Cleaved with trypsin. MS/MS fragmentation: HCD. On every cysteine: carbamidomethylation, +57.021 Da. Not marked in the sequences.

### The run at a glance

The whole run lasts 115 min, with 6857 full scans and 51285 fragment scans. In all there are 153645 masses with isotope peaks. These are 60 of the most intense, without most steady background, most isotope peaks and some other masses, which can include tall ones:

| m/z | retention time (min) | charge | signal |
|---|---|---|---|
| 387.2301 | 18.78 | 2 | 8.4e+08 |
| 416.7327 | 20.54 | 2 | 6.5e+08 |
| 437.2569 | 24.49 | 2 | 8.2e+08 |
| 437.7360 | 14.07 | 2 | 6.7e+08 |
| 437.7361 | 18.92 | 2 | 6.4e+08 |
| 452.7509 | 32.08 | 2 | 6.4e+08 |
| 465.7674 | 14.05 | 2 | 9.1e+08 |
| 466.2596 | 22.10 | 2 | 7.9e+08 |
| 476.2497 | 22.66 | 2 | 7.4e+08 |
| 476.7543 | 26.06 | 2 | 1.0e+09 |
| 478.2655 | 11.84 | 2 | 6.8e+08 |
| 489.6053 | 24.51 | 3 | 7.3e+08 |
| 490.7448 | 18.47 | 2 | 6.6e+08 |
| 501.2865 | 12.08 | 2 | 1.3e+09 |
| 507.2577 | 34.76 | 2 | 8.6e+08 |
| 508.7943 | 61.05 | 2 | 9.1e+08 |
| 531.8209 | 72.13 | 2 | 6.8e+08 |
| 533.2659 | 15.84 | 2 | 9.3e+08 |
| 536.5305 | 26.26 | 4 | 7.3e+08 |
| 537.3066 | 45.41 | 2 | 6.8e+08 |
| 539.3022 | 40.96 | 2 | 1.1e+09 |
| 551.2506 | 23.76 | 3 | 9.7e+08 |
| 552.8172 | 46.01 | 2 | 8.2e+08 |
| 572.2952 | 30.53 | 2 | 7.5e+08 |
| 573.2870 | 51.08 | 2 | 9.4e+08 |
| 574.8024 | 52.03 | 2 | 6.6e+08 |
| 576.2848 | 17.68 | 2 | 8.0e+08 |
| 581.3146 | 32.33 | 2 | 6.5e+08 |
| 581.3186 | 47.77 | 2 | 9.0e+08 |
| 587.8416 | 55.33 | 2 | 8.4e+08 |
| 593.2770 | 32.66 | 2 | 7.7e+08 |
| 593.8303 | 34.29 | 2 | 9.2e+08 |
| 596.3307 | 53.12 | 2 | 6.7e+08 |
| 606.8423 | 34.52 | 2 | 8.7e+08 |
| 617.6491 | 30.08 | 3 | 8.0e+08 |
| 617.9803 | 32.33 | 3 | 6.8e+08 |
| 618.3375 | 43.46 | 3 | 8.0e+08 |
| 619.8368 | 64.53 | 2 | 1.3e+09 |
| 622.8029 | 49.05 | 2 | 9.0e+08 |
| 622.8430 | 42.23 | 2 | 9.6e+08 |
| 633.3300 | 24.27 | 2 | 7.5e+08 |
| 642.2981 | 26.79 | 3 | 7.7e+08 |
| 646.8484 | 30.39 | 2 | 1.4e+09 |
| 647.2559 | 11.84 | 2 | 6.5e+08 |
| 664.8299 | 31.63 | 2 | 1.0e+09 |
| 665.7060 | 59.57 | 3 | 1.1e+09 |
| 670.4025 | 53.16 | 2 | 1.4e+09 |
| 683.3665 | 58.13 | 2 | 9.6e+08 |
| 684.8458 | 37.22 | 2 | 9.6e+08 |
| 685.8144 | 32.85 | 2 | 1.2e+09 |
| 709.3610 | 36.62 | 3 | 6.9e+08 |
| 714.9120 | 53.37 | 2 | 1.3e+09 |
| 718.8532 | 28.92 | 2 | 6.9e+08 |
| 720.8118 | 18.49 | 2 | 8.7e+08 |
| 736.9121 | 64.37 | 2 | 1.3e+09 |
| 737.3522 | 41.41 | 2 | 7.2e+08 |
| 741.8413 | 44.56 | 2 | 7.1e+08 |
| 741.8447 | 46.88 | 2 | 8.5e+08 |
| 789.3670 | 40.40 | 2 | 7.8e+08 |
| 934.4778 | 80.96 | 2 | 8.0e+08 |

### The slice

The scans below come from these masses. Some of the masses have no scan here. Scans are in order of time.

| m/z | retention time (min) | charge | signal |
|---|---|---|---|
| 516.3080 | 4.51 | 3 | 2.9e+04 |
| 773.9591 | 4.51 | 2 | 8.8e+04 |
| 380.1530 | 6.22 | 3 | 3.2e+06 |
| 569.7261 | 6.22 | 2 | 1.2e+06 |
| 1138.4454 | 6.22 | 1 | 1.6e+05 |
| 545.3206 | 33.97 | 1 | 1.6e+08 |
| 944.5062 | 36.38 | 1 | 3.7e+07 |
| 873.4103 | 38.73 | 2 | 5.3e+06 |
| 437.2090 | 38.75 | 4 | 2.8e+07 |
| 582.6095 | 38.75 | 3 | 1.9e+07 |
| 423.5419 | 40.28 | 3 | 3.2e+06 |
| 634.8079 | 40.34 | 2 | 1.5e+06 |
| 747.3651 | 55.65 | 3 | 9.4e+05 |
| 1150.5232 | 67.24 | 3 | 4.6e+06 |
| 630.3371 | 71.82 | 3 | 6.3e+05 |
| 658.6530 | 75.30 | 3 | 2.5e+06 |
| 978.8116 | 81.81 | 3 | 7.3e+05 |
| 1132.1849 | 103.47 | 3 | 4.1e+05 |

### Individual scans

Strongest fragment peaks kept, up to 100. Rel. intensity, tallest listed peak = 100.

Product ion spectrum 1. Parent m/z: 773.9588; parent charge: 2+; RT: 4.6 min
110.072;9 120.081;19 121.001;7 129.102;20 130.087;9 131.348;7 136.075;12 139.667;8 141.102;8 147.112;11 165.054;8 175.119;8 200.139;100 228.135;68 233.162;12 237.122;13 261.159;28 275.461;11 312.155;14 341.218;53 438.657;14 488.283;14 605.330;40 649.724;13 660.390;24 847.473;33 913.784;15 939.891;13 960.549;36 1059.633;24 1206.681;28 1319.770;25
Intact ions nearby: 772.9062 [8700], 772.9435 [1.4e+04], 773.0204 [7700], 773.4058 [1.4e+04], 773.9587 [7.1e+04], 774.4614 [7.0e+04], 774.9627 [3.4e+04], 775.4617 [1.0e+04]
Rank 1: NILFVINKPDVFK, 0.99
Fragment assignments:
- 200.139: a(2)
- 228.135: b(2)
- 341.218: b(3)
- 605.330: y(5)
- 960.549: y(8)
- 847.473: y(7)
- 261.159: int. LF
- 1206.681: y(10)
- 1319.770: y(11)
- 1059.633: y(9)
- 660.390: y(11)²⁺
- 129.102: y(1)-H2O
- 120.081: immonium F
- 488.283: b(4)
- 312.155: int. PDV
- 147.112: y(1)
- 130.087: y(1)-NH3

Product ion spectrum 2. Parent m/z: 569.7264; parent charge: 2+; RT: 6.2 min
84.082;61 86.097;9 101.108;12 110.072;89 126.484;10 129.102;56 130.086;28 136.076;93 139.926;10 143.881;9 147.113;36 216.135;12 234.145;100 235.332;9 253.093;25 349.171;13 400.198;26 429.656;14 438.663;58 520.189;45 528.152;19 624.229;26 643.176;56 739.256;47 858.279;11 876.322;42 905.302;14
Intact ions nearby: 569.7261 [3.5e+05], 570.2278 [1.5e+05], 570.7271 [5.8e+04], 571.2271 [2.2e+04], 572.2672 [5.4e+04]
Rank 1: VYHDCDDSK, 0.99
Fragment assignments:
- 234.145: y(2)
- 136.076: immonium Y
- 110.072: immonium H
- 84.082: immonium K-NH3
- 438.663: y(7)²⁺
- 129.102: y(1)-H2O
- 739.256: y(6)
- 520.189: y(8)²⁺
- 876.322: y(7)
- 147.113: y(1)
- 130.086: y(1)-NH3
- 400.198: b(3)
- 624.229: y(5)
- 253.093: int. HD
- 528.152: int. HDCD
- 429.656: y(7)-H2O²⁺
- 905.302: b(7)
- 349.171: y(3)
- 101.108: immonium K
- 216.135: y(2)-H2O

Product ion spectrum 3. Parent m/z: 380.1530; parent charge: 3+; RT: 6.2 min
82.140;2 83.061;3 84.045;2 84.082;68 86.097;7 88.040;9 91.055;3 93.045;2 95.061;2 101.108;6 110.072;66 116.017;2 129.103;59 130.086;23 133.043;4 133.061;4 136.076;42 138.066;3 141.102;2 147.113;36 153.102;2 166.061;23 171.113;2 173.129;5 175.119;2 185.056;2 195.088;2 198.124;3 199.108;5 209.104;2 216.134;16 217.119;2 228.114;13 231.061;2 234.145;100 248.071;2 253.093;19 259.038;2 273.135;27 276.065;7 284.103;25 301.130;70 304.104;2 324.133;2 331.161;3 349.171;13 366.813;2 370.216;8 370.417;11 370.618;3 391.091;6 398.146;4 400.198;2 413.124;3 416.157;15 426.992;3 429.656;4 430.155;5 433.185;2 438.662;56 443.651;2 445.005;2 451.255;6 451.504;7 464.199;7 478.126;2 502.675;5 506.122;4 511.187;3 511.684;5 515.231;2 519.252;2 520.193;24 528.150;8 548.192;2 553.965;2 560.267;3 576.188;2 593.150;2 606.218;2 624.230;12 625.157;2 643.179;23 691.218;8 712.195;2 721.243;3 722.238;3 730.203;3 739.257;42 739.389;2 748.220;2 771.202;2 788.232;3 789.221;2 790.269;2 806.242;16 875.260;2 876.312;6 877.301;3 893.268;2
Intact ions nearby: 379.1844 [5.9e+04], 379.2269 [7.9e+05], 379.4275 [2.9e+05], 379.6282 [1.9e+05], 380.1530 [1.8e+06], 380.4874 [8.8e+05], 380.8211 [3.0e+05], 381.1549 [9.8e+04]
The same neutral mass as scan 2, at another charge and at about the same time. Shared peaks include scan 2's y(1), y(2), y(3), y(5), y(6), y(7), y(7)²⁺ and y(8)²⁺.
Rank 1: VYHDCDDSK, 0.99
Fragment assignments:
- 234.145: y(2)
- 301.130: int. YH
- 84.082: immonium K-NH3
- 110.072: immonium H
- 129.103: y(1)-H2O
- 438.662: y(7)²⁺
- 136.076: immonium Y
- 739.257: y(6)
- 147.113: y(1)
- 273.135: int. YH-CO
- 520.193: y(8)²⁺
- 130.086: y(1)-NH3
- 253.093: int. HD
- 216.134: y(2)-H2O
- 416.157: int. YHD
- 349.171: y(3)
- 624.230: y(5)
- 88.040: immonium D
- 528.150: int. HDCD
- 276.065: int. DC
- 464.199: y(4)
- 101.108: immonium K
- 391.091: int. DCD
- 876.312: y(7)
- 511.684: y(8)-NH3²⁺
- 506.122: int. DCDD
- 429.656: y(7)-H2O²⁺
- 133.043: immonium C(cam)
- 721.243: y(6)-H2O
- 511.187: y(8)-H2O²⁺
- 331.161: y(3)-H2O
- 413.124: int. HDC
- 400.198: b(3)
- 606.218: y(5)-H2O
- 217.119: y(2)-NH3
- 576.188: int. YHDC
- 304.104: y(5)-NH3²⁺
- 248.071: int. DC-CO
- 478.126: int. CDDS
- 231.061: int. DD

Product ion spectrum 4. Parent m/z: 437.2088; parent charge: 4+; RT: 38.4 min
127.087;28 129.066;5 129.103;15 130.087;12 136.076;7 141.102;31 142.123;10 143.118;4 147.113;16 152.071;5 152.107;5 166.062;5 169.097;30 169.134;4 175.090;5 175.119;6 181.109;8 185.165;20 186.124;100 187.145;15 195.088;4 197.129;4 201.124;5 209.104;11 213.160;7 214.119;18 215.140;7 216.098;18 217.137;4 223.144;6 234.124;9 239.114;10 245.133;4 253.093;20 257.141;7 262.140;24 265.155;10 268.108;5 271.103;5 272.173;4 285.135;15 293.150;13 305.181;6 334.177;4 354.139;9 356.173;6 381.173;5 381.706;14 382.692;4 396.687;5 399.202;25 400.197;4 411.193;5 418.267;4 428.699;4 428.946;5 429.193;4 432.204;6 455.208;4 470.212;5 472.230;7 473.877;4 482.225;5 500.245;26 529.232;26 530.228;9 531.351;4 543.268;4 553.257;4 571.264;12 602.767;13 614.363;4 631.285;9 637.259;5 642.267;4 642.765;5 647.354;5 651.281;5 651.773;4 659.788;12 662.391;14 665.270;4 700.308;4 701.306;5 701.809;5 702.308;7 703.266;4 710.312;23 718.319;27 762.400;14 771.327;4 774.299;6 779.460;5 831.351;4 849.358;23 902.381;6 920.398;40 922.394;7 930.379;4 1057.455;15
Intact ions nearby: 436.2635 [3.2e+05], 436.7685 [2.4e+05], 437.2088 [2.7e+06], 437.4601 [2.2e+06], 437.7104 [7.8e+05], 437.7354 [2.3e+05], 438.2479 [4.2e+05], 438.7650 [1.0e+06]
Rank 1: NVLTNFHAMSMTHDK, 0.99
Fragment assignments:
- 186.124: a(2)
- 920.398: y(8)
- 718.319: y(6)
- 529.232: y(9)²⁺
- 500.245: y(4)
- 399.202: y(3)
- 262.140: y(2)
- 849.358: y(7)
- 710.312: y(12)²⁺
- 253.093: int. HD
- 185.165: int. VL-CO
- 216.098: int. TN
- 214.119: b(2)
- 147.113: y(1)
- 1057.455: y(9)
- 187.145: int. LT-CO
- 129.103: y(1)-H2O
- 285.135: int. FH
- 602.767: y(10)²⁺
- 130.087: y(1)-NH3
- 659.788: y(11)²⁺
- 209.104: int. HA
- 239.114: int. TH
- 354.139: int. THD
- 631.285: y(5)
- 181.109: int. HA-CO
- 215.140: int. LT
- 257.141: int. FH-CO
- 213.160: int. VL
- 902.381: y(8)-H2O
- 356.173: int. FHA
- 470.212: int. NFHA
- 473.877: y(12)³⁺
- 831.351: y(7)-H2O
- 700.308: y(6)-H2O
- 197.129: int. LT-H2O

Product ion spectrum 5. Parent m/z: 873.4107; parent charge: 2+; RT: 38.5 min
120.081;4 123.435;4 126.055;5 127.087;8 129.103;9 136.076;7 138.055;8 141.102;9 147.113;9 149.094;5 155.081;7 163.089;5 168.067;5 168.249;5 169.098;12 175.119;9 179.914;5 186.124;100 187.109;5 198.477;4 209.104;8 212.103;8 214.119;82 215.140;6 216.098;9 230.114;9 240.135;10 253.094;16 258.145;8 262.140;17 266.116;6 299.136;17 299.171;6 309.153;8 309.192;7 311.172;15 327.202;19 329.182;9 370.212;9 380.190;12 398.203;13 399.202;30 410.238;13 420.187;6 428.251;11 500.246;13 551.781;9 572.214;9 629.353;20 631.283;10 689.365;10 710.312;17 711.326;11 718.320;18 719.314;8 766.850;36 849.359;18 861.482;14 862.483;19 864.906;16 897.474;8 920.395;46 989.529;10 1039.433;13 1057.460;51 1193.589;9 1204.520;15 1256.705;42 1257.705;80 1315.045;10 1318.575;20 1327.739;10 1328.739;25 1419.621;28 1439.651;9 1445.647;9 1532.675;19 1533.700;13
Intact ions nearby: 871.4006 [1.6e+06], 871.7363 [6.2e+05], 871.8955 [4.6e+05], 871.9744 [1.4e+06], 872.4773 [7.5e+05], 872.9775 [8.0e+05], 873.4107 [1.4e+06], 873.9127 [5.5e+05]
The same neutral mass as scan 4, in a different charge state and at about the same time. The peaks in common include scan 4's y(3), y(4), y(5), y(6), y(7), y(8), y(9) and y(12)²⁺.
Rank 1: NVLTNFHAMSMTHDK, 0.99
Fragment assignments:
- 186.124: a(2)
- 214.119: b(2)
- 1057.460: y(9)
- 920.395: y(8)
- 766.850: y(13)²⁺
- 399.202: y(3)
- 1419.621: y(12)
- 1318.575: y(11)
- 1532.675: y(13)
- 327.202: b(3)
- 849.359: y(7)
- 718.320: y(6)
- 710.312: y(12)²⁺
- 262.140: y(2)
- 864.906: precursor-NH3²⁺
- 253.094: int. HD
- 1204.520: y(10)
- 311.172: int. LTN-H2O
- 500.246: y(4)
- 410.238: b(4)-H2O
- 1039.433: y(9)-H2O
- 428.251: b(4)
- 631.283: y(5)
- 689.365: b(6)
- 129.103: y(1)-H2O
- 147.113: y(1)
- 216.098: int. TN
- 329.182: int. LTN
- 897.474: b(8)
- 209.104: int. HA
- 309.192: b(3)-H2O
- 215.140: int. LT
- 120.081: immonium F
Likely co-fragmented peptide: ASASVAPGLQSSASAAVIR/2 at m/z 871.98, with y(1) 175.119, b(3) 230.114, y(9) 861.482, y(13) 1256.705, y(14) 1327.739

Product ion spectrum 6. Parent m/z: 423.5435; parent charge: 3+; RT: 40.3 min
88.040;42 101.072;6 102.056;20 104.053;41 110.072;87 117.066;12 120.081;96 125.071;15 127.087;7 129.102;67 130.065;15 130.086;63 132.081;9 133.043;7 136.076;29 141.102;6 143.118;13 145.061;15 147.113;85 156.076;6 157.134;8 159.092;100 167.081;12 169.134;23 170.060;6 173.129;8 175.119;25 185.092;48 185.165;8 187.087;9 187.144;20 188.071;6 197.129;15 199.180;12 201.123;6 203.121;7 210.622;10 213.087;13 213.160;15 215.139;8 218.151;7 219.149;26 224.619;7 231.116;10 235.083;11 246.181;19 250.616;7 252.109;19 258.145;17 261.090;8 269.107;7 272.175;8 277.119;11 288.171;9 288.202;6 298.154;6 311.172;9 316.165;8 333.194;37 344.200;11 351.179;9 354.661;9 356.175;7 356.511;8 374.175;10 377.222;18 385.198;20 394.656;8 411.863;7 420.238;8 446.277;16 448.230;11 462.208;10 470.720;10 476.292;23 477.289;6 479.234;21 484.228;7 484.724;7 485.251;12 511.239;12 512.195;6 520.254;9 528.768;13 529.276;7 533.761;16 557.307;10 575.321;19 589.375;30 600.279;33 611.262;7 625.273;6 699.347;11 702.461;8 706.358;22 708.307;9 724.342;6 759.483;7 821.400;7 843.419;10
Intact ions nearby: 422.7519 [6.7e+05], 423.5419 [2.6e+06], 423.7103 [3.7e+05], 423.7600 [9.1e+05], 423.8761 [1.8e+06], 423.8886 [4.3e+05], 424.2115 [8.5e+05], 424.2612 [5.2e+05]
Rank 1: DPVNHMELWK, 0.99
Fragment assignments:
- 159.092: immonium W
- 110.072: immonium H
- 147.113: y(1)
- 129.102: y(1)-H2O
- 130.086: y(1)-NH3
- 185.092: a(2)
- 88.040: a(1)
- 104.053: immonium M
- 333.194: y(2)
- 706.358: y(5)
- 479.234: y(7)²⁺
- 385.198: y(9)³⁺
- 102.056: immonium E
- 575.321: y(4)
- 446.277: y(3)
- 213.087: b(2)
- 528.768: y(8)²⁺
- 448.230: int. PVNH
- 843.419: y(6)
- 557.307: y(4)-H2O
- 470.720: y(7)-NH3²⁺
- 374.175: int. MEL
- 351.179: int. VNH
- 311.172: int. PVN
- 520.254: y(8)-NH3²⁺
- 316.165: y(2)-NH3
- 512.195: int. NHME

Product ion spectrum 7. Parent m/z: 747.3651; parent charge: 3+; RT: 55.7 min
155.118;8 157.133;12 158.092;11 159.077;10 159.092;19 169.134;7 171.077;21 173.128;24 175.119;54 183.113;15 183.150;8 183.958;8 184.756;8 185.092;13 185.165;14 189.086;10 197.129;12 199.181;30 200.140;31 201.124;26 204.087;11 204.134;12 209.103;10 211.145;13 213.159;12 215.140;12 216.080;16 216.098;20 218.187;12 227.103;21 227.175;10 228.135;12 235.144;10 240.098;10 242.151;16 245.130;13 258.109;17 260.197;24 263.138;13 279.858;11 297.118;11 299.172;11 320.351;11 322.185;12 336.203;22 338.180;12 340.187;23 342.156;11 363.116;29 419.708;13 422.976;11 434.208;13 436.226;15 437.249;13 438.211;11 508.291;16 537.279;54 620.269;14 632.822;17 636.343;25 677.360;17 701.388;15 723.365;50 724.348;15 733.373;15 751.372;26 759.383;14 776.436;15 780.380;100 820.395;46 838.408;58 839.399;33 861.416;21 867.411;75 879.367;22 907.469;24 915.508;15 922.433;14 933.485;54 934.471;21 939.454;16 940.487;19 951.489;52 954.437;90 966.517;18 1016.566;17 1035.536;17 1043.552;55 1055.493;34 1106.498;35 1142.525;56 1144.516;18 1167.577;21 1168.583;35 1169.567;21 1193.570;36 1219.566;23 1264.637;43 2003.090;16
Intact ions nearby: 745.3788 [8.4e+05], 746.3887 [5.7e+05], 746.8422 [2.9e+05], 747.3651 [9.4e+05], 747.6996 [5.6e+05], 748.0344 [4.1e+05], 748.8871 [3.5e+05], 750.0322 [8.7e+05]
Rank 1: VVHTAQDSLFSTSSGWTNFR, 0.99
Fragment assignments:
- 780.380: y(6)
- 954.437: y(8)
- 867.411: y(7)
- 838.408: b(8)
- 1142.525: y(10)
- 537.279: y(4)
- 933.485: b(9)-H2O
- 175.119: y(1)
- 951.489: b(9)
- 723.365: y(5)
- 820.395: b(8)-H2O
- 1055.493: y(9)
- 201.124: int. SL
- 751.372: b(7)
- 636.343: b(6)
- 173.128: int. SL-CO
- 336.203: b(3)
- 1167.577: b(11)-H2O
- 171.077: int. ST-H2O
- 934.471: b(9)-NH3
- 216.098: int. TN
- 159.092: immonium W
- 508.291: b(5)
- 436.226: y(3)
- 183.113: int. SL-H2O
- 733.373: b(7)-H2O
- 437.249: b(4)
- 434.208: y(7)²⁺
- 419.708: b(8)²⁺
- 322.185: y(2)
- 338.180: int. VHT
- 158.092: y(1)-NH3
- 438.211: int. HTAQ
- 189.086: int. ST

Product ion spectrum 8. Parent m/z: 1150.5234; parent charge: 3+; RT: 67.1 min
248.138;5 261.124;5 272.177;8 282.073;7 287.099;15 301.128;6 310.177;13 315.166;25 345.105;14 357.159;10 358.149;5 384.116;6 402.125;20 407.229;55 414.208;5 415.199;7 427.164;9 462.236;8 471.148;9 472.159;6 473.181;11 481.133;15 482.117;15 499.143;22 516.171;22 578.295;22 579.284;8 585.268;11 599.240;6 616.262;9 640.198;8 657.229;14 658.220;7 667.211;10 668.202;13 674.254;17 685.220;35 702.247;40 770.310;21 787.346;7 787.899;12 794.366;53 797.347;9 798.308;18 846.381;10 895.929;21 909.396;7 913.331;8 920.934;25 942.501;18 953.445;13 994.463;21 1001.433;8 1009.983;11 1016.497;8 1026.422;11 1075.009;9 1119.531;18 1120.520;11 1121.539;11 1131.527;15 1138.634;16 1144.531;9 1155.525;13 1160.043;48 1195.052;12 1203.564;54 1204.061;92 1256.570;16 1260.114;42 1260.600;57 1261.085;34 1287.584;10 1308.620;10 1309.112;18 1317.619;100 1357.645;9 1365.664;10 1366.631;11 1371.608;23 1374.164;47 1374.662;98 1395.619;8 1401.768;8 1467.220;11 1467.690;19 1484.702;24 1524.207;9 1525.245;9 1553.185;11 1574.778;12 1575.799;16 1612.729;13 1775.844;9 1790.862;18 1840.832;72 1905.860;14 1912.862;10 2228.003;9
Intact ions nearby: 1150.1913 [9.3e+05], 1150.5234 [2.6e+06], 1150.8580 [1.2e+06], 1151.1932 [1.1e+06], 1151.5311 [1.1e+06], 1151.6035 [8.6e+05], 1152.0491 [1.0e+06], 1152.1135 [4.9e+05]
Rank 1: NDDGNWIDLSGNEIDTDELGRPLDSEGNPYK as its M+1 isotope, 0.99
Fragment assignments:
- 1317.619: y(24)²⁺
- 1374.662: y(25)²⁺ M+1
- 1204.061: y(22)²⁺ M+1
- 407.229: y(3)
- 1203.564: y(22)²⁺
- 794.366: y(7)
- 1160.043: y(21)²⁺
- 1374.164: y(25)²⁺
- 1260.114: y(23)²⁺
- 702.247: b(6)
- 685.220: b(6)-NH3
- 1371.608: b(25)²⁺
- 499.143: b(5)-NH3
- 578.295: y(5)
- 516.171: b(5)
- 895.929: y(16)²⁺
- 402.125: b(4)
- 1790.862: y(16)
- 1309.112: y(24)-NH3²⁺
- 1119.531: y(10)
- 798.308: b(7)-NH3
- 674.254: a(6)
- 1131.527: y(20)²⁺
- 287.099: int. DGN
- 1905.860: y(17)
- 345.105: b(3)
- 310.177: y(2)
- 953.445: y(17)²⁺
- 1195.052: y(22)-NH3²⁺
- 787.899: y(14)²⁺
- 1574.778: y(14)
- 1467.220: y(26)²⁺
- 1009.983: y(18)²⁺
- 473.181: int. DGNW
- 1026.422: b(9)-NH3
- 1308.620: y(24)-H2O²⁺
- 1365.664: y(25)-NH3²⁺
- 1144.531: precursor-NH3³⁺
- 1524.207: y(27)²⁺
- 913.331: b(8)-NH3
- 909.396: y(8)
- 415.199: int. WID
- 301.128: int. NW
- 384.116: b(4)-H2O
- 261.124: int. PY
- 358.149: int. GNW

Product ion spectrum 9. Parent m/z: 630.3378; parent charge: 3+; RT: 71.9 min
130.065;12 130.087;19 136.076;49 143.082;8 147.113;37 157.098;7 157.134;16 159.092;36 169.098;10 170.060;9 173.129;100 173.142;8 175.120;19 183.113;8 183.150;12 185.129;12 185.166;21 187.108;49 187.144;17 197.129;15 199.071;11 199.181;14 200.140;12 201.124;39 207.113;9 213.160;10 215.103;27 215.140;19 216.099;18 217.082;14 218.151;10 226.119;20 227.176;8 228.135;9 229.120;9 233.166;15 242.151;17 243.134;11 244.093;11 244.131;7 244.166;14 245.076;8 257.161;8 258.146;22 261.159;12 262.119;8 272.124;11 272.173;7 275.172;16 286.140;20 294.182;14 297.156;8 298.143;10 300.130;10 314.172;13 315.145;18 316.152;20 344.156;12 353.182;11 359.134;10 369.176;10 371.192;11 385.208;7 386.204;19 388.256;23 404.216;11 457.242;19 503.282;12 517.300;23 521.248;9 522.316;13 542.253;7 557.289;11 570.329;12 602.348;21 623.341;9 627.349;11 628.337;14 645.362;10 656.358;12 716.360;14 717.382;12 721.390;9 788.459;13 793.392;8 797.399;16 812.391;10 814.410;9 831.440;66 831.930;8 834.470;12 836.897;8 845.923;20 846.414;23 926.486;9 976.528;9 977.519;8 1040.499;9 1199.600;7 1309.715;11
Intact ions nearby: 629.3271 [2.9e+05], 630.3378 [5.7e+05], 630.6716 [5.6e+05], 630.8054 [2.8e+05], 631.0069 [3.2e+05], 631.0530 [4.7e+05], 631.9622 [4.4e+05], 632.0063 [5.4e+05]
Rank 1: NTQLLFNNIWQLEQK, 0.99
Fragment assignments:
- 831.440: b(7)
- 147.113: y(1)
- 159.092: immonium W
- 517.300: y(4)
- 258.146: y(2)-NH3
- 386.204: y(3)-H2O
- 457.242: b(4)
- 130.087: y(1)-NH3
- 216.099: b(2)
- 275.172: y(2)
- 628.337: y(5)-NH3
- 344.156: b(3)
- 570.329: b(5)
- 371.192: int. QLE
- 199.071: b(2)-NH3
- 404.216: y(3)
- 627.349: y(5)-H2O
- 353.182: int. QLE-H2O
- 645.362: y(5)
- 814.410: b(7)-NH3
- 257.161: y(2)-H2O

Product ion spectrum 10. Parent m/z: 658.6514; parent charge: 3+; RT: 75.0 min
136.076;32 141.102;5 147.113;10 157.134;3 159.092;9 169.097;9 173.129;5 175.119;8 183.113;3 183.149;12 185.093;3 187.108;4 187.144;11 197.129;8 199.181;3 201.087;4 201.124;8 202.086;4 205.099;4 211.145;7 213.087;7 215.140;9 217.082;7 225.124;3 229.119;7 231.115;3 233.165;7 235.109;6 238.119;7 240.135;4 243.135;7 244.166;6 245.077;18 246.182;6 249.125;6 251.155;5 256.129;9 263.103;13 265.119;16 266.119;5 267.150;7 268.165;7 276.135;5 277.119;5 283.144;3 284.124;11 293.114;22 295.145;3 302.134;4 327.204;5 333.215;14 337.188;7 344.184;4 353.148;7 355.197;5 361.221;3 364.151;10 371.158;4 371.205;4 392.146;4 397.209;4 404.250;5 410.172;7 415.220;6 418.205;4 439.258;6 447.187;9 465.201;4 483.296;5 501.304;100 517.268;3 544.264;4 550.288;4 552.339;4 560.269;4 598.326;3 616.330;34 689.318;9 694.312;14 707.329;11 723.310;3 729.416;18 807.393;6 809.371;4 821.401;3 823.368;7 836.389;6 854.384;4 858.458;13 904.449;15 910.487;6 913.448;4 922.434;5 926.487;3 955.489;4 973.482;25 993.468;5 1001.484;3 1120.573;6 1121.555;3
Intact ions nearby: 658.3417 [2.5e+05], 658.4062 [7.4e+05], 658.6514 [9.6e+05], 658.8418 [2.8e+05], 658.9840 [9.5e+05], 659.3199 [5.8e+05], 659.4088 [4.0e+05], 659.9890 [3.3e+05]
Rank 1: YEATLEFFDEIDPASVK, 0.99
Fragment assignments:
- 501.304: y(5)
- 616.330: y(6)
- 136.076: immonium Y
- 973.482: y(9)
- 293.114: b(2)
- 729.416: y(7)
- 245.077: int. DE
- 265.119: a(2)
- 333.215: y(3)
- 263.103: int. FD
- 858.458: y(8)
- 707.329: b(6)
- 187.144: int. TL-CO
- 284.124: int. DPA
- 147.113: y(1)
- 364.151: b(3)
- 169.097: int. PA
- 447.187: b(4)-H2O
- 215.140: int. TL
- 256.129: int. PAS
- 689.318: b(6)-H2O
- 201.124: int. ID-CO
- 197.129: int. TL-H2O
- 267.150: int. FF-CO
- 217.082: int. DE-CO
- 238.119: int. PAS-H2O
- 243.135: int. LE
- 410.172: int. FFD
- 213.087: int. DP
- 229.119: int. ID
- 246.182: y(2)
- 415.220: int. EATL
- 836.389: b(7)-H2O
- 235.109: int. FD-CO
- 249.125: int. EF-CO
- 355.197: int. PASV
- 483.296: y(5)-H2O
- 251.155: y(5)²⁺
- 404.250: y(4)
- 141.102: int. PA-CO
- 277.119: int. EF
- 201.087: int. EA
- 397.209: int. IDPA
- 344.184: int. TLE
- 465.201: b(4)
- 560.269: b(5)-H2O
- 392.146: int. FDE
- 187.108: int. SV
- 302.134: int. EAT
- 371.158: int. DPAS
- 854.384: b(7)
- 185.093: int. DP-CO
- 295.145: int. FF
- 598.326: y(6)-H2O
- 225.124: int. LE-H2O

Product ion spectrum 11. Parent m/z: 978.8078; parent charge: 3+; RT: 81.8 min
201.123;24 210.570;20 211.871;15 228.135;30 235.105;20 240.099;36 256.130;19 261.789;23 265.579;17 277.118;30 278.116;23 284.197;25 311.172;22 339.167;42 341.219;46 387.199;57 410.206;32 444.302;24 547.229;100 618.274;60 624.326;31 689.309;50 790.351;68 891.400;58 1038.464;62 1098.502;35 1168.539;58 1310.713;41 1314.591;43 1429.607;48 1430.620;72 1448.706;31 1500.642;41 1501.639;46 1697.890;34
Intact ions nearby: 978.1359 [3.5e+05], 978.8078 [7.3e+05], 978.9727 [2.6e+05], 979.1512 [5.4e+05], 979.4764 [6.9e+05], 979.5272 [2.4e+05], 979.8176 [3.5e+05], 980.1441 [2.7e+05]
Rank 1: NLIPHGLSVMTTAVADFEFTTAACPDR, 0.90
Fragment assignments:
- 547.229: y(4)
- 1430.620: y(12) M+1
- 790.351: y(7)
- 1038.464: y(9)
- 891.400: y(8)
- 387.199: y(3)
- 689.309: y(6)
- 1429.607: y(12)
- 1501.639: y(13) M+1
- 341.219: b(3)
- 1314.591: y(11)
- 1500.642: y(13)
- 624.326: b(12)-NH3²⁺
- 228.135: b(2)
- 277.118: int. FE
- 201.123: int. LS

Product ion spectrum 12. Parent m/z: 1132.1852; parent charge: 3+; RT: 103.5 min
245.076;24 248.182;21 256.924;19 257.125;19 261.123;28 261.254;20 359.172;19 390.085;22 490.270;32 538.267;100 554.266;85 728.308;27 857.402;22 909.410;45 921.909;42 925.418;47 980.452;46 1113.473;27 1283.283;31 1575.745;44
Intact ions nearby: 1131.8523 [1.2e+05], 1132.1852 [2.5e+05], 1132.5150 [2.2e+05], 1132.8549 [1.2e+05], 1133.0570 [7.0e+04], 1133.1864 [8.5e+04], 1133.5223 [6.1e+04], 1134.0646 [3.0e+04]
Rank 1: YPM(+15.99)DQEFSVDNLQQFVDEVLAGNAEPYMK as its M+1 isotope, 0.55; alternatively none of these, 0.45
Fragment assignments:
- 538.267: y(4)
- 980.452: y(9)
- 909.410: y(8)
- 261.123: b(2)
- 1113.473: b(9)

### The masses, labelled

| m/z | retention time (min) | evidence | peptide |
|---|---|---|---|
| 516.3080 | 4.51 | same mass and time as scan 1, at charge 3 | NILFVINKPDVFK |
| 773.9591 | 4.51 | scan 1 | NILFVINKPDVFK |
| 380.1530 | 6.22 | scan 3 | VYHDCDDSK |
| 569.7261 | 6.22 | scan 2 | VYHDCDDSK |
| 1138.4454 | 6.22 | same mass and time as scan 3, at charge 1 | VYHDCDDSK |
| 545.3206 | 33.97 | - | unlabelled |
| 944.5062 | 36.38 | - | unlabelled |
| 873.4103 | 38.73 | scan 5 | NVLTNFHAMSMTHDK |
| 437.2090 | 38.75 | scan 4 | NVLTNFHAMSMTHDK |
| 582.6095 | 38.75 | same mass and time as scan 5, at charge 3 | NVLTNFHAMSMTHDK |
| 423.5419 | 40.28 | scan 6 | DPVNHMELWK |
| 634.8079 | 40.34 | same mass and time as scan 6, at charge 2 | DPVNHMELWK |
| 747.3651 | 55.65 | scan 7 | VVHTAQDSLFSTSSGWTNFR |
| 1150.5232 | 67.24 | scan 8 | NDDGNWIDLSGNEIDTDELGRPLDSEGNPYK as its M+1 isotope |
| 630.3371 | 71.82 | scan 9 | NTQLLFNNIWQLEQK |
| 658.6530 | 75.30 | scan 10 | YEATLEFFDEIDPASVK |
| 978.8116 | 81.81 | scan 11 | NLIPHGLSVMTTAVADFEFTTAACPDR |
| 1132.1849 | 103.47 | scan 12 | YPM(+15.99)DQEFSVDNLQQFVDEVLAGNAEPYMK as its M+1 isotope (uncertain) |